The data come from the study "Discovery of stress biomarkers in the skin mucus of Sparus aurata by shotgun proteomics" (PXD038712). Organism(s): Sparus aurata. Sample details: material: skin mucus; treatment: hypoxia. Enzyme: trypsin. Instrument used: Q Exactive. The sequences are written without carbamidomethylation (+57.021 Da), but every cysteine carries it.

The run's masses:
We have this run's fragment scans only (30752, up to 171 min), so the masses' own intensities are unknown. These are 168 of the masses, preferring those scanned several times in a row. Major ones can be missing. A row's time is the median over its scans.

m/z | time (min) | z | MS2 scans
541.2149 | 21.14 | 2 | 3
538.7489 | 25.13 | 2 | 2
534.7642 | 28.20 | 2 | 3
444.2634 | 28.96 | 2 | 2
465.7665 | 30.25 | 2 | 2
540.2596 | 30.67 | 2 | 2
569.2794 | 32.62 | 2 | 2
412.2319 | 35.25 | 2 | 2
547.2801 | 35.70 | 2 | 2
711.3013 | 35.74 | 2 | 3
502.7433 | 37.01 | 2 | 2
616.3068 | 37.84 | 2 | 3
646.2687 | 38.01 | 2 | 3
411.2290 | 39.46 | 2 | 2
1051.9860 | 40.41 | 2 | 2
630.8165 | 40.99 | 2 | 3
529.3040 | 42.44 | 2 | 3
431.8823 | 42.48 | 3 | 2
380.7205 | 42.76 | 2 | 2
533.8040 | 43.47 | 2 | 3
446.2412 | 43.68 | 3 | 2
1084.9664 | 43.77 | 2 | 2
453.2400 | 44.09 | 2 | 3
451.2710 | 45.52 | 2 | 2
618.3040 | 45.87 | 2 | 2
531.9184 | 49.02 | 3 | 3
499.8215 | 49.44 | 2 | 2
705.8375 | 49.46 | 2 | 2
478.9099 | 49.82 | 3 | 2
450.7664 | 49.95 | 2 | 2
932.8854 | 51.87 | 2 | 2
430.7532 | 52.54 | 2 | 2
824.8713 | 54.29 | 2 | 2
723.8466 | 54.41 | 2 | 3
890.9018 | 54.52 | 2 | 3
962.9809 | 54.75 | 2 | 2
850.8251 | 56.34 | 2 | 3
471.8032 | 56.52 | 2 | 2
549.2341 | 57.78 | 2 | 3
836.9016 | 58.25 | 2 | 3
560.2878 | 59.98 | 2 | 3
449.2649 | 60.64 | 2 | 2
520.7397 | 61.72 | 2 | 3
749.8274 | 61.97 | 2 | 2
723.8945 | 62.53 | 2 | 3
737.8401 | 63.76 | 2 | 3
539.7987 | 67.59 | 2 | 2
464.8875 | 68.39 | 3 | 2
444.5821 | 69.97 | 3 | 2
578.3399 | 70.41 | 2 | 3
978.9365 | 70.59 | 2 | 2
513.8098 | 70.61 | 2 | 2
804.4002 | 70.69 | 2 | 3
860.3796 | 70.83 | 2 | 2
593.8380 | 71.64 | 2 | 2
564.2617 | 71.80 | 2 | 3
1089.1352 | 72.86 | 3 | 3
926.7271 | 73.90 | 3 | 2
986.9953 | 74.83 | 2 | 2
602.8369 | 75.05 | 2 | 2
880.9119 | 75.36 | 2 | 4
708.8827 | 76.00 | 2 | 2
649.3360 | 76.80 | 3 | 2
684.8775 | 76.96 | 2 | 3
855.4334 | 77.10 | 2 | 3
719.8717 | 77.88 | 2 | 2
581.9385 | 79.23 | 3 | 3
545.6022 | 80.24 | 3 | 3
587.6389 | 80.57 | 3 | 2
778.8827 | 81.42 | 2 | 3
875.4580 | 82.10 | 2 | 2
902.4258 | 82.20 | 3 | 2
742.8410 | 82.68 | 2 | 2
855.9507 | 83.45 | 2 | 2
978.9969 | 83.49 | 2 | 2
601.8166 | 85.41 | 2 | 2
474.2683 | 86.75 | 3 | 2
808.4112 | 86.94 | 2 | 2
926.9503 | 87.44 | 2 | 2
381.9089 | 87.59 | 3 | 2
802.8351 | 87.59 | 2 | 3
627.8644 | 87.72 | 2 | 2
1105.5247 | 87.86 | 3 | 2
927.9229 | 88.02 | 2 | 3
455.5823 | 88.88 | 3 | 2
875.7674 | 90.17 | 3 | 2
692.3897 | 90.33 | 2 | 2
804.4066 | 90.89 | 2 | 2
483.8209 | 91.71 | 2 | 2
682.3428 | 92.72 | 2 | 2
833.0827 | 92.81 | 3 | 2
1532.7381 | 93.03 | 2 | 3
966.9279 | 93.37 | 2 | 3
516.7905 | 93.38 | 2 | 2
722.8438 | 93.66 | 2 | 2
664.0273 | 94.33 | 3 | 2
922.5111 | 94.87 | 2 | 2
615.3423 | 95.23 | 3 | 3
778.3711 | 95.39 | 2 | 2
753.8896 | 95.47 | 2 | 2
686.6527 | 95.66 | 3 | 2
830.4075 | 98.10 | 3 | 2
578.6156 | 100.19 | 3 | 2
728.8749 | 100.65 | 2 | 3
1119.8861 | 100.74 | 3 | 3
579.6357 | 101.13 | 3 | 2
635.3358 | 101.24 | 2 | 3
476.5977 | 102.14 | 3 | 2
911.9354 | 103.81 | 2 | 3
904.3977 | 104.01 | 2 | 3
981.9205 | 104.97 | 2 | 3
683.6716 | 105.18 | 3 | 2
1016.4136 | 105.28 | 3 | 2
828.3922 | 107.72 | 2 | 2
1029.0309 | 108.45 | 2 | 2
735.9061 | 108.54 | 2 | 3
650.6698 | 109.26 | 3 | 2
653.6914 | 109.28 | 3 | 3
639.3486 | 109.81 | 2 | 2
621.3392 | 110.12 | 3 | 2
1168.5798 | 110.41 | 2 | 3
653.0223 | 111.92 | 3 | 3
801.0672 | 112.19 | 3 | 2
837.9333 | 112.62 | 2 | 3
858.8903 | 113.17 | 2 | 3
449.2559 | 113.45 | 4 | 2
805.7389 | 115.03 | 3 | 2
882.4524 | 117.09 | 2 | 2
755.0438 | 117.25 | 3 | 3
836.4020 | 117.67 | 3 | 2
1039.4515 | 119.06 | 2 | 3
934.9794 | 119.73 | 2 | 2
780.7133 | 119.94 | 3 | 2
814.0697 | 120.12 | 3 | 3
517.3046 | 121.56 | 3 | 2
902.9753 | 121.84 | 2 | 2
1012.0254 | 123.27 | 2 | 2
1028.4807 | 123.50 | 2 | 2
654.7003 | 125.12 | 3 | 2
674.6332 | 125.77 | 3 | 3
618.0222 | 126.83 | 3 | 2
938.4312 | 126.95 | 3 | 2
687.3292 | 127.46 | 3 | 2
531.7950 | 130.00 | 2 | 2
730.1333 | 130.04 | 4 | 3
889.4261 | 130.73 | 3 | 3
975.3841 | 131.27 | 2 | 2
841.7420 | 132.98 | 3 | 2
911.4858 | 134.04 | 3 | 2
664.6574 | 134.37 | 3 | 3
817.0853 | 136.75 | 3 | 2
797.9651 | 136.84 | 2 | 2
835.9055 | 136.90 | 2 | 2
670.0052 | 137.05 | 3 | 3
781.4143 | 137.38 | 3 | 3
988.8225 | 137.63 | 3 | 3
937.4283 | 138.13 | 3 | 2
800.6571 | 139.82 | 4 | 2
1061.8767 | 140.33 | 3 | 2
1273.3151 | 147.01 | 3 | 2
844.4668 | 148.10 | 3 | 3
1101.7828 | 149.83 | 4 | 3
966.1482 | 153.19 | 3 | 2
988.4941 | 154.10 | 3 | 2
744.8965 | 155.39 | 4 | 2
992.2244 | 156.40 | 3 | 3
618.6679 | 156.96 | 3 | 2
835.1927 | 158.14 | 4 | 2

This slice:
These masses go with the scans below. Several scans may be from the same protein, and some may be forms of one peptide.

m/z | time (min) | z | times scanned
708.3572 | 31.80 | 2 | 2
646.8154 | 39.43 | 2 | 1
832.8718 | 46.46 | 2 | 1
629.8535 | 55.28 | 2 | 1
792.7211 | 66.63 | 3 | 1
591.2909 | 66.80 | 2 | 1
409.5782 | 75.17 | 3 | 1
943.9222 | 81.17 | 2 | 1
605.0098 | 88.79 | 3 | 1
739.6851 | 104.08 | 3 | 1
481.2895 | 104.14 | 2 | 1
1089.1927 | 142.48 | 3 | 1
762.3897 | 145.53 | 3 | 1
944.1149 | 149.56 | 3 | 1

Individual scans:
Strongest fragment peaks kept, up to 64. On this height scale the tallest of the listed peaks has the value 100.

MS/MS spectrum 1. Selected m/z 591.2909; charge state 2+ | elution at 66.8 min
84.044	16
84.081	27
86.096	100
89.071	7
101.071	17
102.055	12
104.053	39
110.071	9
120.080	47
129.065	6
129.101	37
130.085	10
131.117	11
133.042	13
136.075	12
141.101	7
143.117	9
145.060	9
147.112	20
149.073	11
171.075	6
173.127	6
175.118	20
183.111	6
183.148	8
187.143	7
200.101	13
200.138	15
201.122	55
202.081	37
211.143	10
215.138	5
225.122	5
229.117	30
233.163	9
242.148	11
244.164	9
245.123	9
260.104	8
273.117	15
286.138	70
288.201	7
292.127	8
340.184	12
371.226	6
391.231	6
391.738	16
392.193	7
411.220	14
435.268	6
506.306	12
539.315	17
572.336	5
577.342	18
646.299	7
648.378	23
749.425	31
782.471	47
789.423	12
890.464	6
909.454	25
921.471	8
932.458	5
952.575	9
Possible sequences:
1. SGGACTAAAFLR | confident
Fragment assignments: y1 175.118; y2 288.201; y3 435.268; y4 506.306; y5 577.342; y6 648.378; y7 749.425; y8 909.454; b2 145.060; b3 202.081; b4 273.117; a4 245.123; Imm-L/I 86.096; Imm-F 120.080; Imm-C(cam) 133.042
Likely also present: DIGLPLEAKPK/2 at m/z 590.85, with y1 147.112; b2 229.117; y2 244.164; b3 286.138; y5 572.336; y7 782.471; y9 952.575

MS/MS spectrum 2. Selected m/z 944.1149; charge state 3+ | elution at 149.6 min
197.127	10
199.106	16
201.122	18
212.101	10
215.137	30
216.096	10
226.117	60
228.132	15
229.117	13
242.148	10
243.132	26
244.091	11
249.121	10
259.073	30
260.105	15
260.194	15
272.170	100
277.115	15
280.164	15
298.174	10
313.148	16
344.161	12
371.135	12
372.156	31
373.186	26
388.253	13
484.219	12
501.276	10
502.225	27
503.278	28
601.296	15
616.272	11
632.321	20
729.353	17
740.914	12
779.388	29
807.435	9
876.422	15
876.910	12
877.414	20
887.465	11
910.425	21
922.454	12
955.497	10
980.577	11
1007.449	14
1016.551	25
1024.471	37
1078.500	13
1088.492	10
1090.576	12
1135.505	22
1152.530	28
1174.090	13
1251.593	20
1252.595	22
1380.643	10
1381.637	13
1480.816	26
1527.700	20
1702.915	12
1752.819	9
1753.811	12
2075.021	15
Possible sequences:
1. LDQGMALFMAPQFEVQNMFEDQIK | confident
Fragment assignments: y2 260.194; y3 388.253; y4 503.278; y5 632.321; y6 779.388; y7 910.425; y8 1024.471; y9 1152.530; y10 1251.593; y11 1380.643; y12 1527.700; y14 1752.819; y14++ 876.910; b2 229.117; b6 616.272; b7 729.353; b8 876.422; b10 1078.500; y8-NH3 1007.449; y9-NH3 1135.505; a2 201.122; internal GMA 260.105; internal PQF 373.186; internal PQFE 502.225; internal PQFEV 601.296; y14++ 13C 877.414; y10 13C 1252.595; y11 13C 1381.637; y14 13C 1753.811

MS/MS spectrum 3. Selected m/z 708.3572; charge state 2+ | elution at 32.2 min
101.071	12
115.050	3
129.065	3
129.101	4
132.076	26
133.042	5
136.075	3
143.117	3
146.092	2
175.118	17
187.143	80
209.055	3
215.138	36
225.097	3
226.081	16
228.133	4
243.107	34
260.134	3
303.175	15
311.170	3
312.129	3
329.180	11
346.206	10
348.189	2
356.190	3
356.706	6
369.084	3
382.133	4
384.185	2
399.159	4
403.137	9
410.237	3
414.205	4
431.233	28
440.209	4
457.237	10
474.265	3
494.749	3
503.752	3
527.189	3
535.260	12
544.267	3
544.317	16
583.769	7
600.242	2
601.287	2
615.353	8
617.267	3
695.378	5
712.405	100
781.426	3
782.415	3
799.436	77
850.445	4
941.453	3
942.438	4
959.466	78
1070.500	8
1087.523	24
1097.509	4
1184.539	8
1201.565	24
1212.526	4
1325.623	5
Possible sequences:
1. TLNQCSPALQQR | confident
Fragment assignments: y1 175.118; y2 303.175; y3 431.233; y4 544.317; y5 615.353; y6 712.405; y6++ 356.706; y7 799.436; y8 959.466; y9 1087.523; y9++ 544.267; y10 1201.565; y10++ 601.287; b2 215.138; b3 329.180; b4 457.237; b5 617.267; y3-NH3 414.205; y6-NH3 695.378; y6-NH3++ 348.189; y7-H2O 781.426; y7-NH3 782.415; y8-H2O 941.453; y8-NH3 942.438; y9-NH3 1070.500; y9-H2O++ 535.260; y10-NH3 1184.539; b3-H2O 311.170; b4-NH3 440.209; b5-NH3 600.242; a2 187.143; internal LN 228.133; internal NQ 243.107; internal LNQ 356.190; internal NQC 403.137; internal PALQ 410.237; Imm-Q 101.071; Imm-C(cam) 133.042

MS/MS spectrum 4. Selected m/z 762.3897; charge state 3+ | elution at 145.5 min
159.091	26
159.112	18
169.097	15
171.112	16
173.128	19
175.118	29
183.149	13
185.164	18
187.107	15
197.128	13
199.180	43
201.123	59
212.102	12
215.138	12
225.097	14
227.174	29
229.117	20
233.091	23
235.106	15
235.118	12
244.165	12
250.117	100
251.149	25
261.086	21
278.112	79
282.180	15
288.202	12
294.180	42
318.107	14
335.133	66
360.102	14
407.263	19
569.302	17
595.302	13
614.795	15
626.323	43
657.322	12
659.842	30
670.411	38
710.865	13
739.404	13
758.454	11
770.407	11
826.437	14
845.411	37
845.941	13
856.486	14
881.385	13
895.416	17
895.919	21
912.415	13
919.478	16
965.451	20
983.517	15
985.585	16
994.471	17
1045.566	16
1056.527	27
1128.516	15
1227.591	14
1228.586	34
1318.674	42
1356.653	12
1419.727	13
Possible sequences:
1. NYGLFSLATPTHSNEFVLFK | fairly confident
Fragment assignments: y2 294.180; y3 407.263; y8 983.517; y11 1318.674; y11++ 659.842; y12 1419.727; y15++ 845.941; y16++ 919.478; b2 278.112; b3 335.133; b2-NH3 261.086; b3-NH3 318.107; a2 250.117

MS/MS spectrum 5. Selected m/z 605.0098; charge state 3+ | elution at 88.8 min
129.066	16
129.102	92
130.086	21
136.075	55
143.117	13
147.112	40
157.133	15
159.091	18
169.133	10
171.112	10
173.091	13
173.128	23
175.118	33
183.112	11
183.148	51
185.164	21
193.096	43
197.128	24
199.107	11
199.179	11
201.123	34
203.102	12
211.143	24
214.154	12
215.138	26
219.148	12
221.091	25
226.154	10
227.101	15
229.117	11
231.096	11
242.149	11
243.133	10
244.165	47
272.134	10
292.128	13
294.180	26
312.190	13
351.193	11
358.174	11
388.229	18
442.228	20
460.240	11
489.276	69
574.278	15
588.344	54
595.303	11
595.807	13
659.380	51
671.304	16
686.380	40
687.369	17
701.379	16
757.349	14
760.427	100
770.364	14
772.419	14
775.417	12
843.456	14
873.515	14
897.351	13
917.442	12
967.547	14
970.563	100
Possible sequences:
1. ISTGTIQAAPITAVTVNR | confident
Fragment assignments: y1 175.118; y3 388.229; y4 489.276; y5 588.344; y6 659.380; y7 760.427; y8 873.515; y9 970.563; b2 201.123; b5 460.240; b7 701.379; b8 772.419; b9 843.456; y2-NH3 272.134; b2-H2O 183.112; b5-H2O 442.228; a2 173.128; internal PIT-H2O 294.180; internal PIT 312.190

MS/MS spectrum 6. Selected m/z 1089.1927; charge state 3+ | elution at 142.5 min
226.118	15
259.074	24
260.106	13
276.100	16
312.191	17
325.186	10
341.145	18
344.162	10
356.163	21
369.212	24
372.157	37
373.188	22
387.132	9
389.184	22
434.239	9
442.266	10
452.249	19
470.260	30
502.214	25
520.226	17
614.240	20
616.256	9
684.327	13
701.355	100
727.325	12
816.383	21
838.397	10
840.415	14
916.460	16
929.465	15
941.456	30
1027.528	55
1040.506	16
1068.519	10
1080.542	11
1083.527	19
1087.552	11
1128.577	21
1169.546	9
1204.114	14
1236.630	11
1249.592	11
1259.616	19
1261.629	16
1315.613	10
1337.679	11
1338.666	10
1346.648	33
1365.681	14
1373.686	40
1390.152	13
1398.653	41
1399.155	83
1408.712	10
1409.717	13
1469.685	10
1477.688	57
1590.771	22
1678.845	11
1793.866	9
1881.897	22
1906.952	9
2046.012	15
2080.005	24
Possible sequences:
1. TPIGTPAMNMATPTPGHLMSMTPEQLQAWR | fairly confident
Fragment assignments: y8 1027.528; y9 1128.577; y10 1259.616; y11 1346.648; y12 1477.688; y13 1590.771; y16 1881.897; y16++ 941.456; y18 2080.005; y18++ 1040.506; y25++ 1398.653; b3 312.191; b4 369.212; b5 470.260; b17++ 838.397; y25-NH3++ 1390.152; b5-H2O 452.249; a5 442.266; internal PAMNMA 616.256; y25++ 13C 1399.155

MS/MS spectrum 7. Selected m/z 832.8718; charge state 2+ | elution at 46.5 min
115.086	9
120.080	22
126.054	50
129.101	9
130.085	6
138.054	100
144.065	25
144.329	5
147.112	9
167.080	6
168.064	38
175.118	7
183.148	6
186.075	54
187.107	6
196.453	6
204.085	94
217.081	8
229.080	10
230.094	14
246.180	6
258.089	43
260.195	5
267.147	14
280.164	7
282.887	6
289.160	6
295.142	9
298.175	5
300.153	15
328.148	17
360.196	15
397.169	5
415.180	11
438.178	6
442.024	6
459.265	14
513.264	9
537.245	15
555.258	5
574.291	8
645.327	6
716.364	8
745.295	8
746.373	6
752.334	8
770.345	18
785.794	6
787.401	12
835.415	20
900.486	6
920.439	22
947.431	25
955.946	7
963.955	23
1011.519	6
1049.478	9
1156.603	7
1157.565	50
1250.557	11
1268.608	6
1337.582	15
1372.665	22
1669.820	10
Possible sequences:
1. (+42.01)-ADVSSNESSTADVANR | confident
Fragment assignments: y1 175.118; y2 289.160; y3 360.196; y4 459.265; y5 574.291; y6 645.327; y7 746.373; y9 920.439; y10 1049.478; y12 1250.557; y13 1337.582; b2 229.080; b3 328.148; b4 415.180; b7 745.295; b4-H2O 397.169; a3 300.153

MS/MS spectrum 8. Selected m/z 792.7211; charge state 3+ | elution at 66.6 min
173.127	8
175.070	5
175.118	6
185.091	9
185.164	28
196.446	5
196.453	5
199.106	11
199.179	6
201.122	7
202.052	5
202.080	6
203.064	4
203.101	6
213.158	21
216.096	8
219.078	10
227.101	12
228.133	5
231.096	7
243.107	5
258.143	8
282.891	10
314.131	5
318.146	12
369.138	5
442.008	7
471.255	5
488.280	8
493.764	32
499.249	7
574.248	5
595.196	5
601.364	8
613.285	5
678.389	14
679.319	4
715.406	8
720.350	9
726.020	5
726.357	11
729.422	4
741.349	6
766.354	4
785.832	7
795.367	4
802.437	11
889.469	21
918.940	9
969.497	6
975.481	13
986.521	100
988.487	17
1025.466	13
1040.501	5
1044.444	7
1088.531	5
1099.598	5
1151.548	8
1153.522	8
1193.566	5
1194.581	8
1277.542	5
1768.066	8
Possible sequences:
1. VITETDNSDSSQLPSSNLNQVK | fairly confident
Fragment assignments: y4 488.280; y5 601.364; y6 715.406; y7 802.437; y8 889.469; y9 986.521; y9++ 493.764; y10 1099.598; b2 213.158; b12 1277.542; y4-NH3 471.255; y9-NH3 969.497; b10-H2O 1044.444; a2 185.164; internal SS 175.070; internal PS 185.091; internal NS 202.080; internal SD 203.064; internal TE-CO 203.101; internal SQ 216.096; internal NL 228.133; internal TE 231.096; internal NQ 243.107; internal PSSNL 499.249

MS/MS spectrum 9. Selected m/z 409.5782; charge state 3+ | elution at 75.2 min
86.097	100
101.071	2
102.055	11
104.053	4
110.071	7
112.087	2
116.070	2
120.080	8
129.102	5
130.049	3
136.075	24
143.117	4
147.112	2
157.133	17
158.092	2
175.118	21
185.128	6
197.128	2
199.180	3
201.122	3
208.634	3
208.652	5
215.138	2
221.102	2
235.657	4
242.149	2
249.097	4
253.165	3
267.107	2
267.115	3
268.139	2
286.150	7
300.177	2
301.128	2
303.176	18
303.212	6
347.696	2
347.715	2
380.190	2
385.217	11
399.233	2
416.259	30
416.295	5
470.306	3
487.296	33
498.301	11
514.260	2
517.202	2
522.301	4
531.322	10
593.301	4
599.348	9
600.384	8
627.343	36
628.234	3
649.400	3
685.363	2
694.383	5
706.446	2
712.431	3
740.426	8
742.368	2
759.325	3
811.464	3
Possible sequences:
1. IRDLELALQR | confident
Fragment assignments: y1 175.118; y2 303.176; y3 416.259; y3++ 208.634; y4 487.296; y5 600.384; b3 385.217; b4 498.301; b5 627.343; b6 740.426; b7 811.464; y1-NH3 158.092; y2-NH3 286.150; y3-NH3 399.233; b2-NH3 253.165; a4 470.306; a5 599.348; a6 712.431; internal LA-CO 157.133; internal LA 185.128; internal LQ 242.149; internal RDLE 514.260; Imm-L/I 86.097; Imm-Q 101.071; Imm-E 102.055; Imm-R-NH3 112.087

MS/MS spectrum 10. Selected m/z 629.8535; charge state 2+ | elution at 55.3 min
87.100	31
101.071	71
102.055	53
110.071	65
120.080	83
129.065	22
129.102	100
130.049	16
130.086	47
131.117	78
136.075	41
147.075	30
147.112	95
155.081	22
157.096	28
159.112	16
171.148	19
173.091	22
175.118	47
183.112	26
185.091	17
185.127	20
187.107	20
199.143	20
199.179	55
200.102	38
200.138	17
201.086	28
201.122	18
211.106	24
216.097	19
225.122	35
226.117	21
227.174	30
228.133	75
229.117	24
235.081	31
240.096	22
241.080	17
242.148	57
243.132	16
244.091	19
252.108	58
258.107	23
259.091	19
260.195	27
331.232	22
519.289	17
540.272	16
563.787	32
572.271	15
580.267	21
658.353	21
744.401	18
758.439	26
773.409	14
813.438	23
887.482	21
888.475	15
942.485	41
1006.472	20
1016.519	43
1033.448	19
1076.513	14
Possible sequences: unidentified

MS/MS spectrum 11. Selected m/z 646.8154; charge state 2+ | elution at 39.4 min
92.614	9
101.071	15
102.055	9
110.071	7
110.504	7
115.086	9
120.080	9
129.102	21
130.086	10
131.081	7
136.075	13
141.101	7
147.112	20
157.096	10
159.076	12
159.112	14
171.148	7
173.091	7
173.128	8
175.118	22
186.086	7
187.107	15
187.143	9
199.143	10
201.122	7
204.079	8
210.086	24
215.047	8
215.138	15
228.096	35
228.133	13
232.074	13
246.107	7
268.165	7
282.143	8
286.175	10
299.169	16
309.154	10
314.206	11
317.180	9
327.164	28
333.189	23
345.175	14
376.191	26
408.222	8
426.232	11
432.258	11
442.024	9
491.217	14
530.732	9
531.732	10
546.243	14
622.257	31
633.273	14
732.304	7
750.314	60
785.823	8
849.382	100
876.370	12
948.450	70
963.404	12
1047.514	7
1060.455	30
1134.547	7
Possible sequences:
1. GTSVVVQMDNSR | confident
Fragment assignments: y1 175.118; y3 376.191; y4 491.217; y5 622.257; y6 750.314; y7 849.382; y8 948.450; y9 1047.514; y10 1134.547; b2 159.076; b3 246.107; b4 345.175; y6-H2O 732.304; b3-H2O 228.096; b4-H2O 327.164; b5-H2O 426.232; a2 131.081; a4 317.180; internal SV-CO 159.112; internal VV-CO 171.148; internal SV 187.107; internal VV 199.143; internal VQ 228.133; internal SVV-H2O 268.165; internal SVV 286.175; Imm-Q 101.071
Likely also present: ACPSGWSPCGGR/2 at m/z 646.27, with b2 232.074; y5 546.243; y6 633.273; y8 876.370; y9 963.404; y10 1060.455

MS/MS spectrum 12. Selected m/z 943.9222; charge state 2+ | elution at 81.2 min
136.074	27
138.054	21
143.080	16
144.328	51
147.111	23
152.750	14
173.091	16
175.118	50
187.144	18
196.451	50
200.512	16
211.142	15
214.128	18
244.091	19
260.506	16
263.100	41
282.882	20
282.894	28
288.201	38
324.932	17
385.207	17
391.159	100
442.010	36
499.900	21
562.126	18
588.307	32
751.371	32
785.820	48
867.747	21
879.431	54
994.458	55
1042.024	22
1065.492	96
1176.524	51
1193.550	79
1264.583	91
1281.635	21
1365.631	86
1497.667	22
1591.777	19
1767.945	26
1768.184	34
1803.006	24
Possible sequences:
1. FDQMTAQADQYGNELR | confident
Fragment assignments: y1 175.118; y2 288.201; y5 588.307; y6 751.371; y7 879.431; y8 994.458; y9 1065.492; y10 1193.550; y11 1264.583; y12 1365.631; b2 263.100; b3 391.159; y10-NH3 1176.524; internal TA 173.091; internal DQ 244.091; Imm-Y 136.074

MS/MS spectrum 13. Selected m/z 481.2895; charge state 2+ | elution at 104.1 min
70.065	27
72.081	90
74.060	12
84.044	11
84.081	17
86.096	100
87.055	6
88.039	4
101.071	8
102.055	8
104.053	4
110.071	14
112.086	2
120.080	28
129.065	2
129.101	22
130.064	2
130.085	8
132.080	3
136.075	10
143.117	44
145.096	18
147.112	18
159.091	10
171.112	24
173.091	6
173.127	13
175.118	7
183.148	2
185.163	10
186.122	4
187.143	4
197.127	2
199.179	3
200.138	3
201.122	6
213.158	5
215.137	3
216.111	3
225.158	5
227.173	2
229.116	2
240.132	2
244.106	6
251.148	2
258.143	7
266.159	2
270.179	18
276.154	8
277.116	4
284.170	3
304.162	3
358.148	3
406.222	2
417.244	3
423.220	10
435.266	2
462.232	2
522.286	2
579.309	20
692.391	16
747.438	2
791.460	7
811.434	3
Possible sequences:
1. GLVLGVFEK | confident
Fragment assignments: y1 147.112; y2 276.154; y3 423.220; y4 522.286; y5 579.309; y6 692.391; y7 791.460; b2 171.112; b3 270.179; y1-H2O 129.101; y1-NH3 130.085; y2-H2O 258.143; a2 143.117; internal LV-CO 185.163; internal LV 213.158; internal FE 277.116; internal GVF 304.162; internal LGVF 417.244; Imm-V 72.081; Imm-E-H2O 84.044; Imm-K-NH3 84.081; Imm-L/I 86.096; Imm-E 102.055; Imm-F 120.080

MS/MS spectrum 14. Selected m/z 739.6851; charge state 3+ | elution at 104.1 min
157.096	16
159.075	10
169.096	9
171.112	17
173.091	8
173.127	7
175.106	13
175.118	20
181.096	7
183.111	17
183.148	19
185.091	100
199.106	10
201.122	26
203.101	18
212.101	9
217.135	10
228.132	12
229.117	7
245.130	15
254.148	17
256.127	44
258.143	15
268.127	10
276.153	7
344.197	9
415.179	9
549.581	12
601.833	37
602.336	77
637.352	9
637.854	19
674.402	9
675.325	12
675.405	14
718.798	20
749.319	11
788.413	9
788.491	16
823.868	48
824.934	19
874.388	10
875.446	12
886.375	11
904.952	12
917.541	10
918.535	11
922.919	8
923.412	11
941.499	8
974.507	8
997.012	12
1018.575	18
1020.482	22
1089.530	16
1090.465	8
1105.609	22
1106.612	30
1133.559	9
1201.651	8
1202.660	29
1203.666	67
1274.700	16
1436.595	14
Possible sequences:
1. LSATPTPIGGMTGFHMQAEDR | fairly confident
Fragment assignments: y1 175.118; y6 749.319; y7 886.375; y9 1090.465; y13 1436.595; y13++ 718.798; y15++ 823.868; y16++ 874.388; y17++ 922.919; b2 201.122; b2-H2O 183.111; b3-H2O 254.148; a2 173.127; y17++ 13C 923.412

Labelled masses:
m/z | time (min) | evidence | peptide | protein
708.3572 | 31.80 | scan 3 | TLNQCSPALQQR | carbonyl reductase (NADPH) (K7P680)
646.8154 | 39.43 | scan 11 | GTSVVVQMDNSR | Intermediate filament protein ON3-like (A0A671YCQ4)
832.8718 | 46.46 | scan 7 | (+42.01)-ADVSSNESSTADVANR | PRKCA
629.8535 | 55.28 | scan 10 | unknown | -
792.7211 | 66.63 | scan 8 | VITETDNSDSSQLPSSNLNQVK | PRKCA
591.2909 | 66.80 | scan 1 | SGGACTAAAFLR | LAP3
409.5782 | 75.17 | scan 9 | IRDLELALQR | Intermediate filament protein ON3-like (A0A671YCQ4)
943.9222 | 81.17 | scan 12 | FDQMTAQADQYGNELR | Intermediate filament protein ON3-like (A0A671YCQ4)
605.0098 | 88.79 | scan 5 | ISTGTIQAAPITAVTVNR | Intermediate filament protein ON3-like (A0A671YCQ4)
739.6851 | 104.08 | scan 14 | LSATPTPIGGMTGFHMQAEDR | SF3B1
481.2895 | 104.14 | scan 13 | GLVLGVFEK | LAP3
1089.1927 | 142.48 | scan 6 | TPIGTPAMNMATPTPGHLMSMTPEQLQAWR | SF3B1
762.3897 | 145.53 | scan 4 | NYGLFSLATPTHSNEFVLFK | Pentraxin family member (A0A671WZA6)
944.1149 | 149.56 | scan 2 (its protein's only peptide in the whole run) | LDQGMALFMAPQFEVQNMFEDQIK | SERPINA10 (rests on one peptide)

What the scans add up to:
- Scans 1 and 13: 2 peptides of Cytosol aminopeptidase (LAP3, A0A671YJU8). These scans cover residues 34-42 and 458-469 of its 518 residues.
- Scans 5, 9, 11 and 12: 4 peptides of Intermediate filament protein ON3-like (LOC115585627, A0A671YCQ4). These scans cover residues 33-50, 221-232, 266-281 and 333-342 of its 424 residues.
- Scans 6 and 14: 2 peptides of Splicing factor 3B subunit 1 (SF3B1, A0A671YK81). These scans cover residues 368-397 and 441-461 of its 1314 residues.
- Scans 7 and 8: 2 peptides of Protein kinase C (PRKCA, A0A671UE76). These scans cover residues 2-17 and 330-351 of its 695 residues.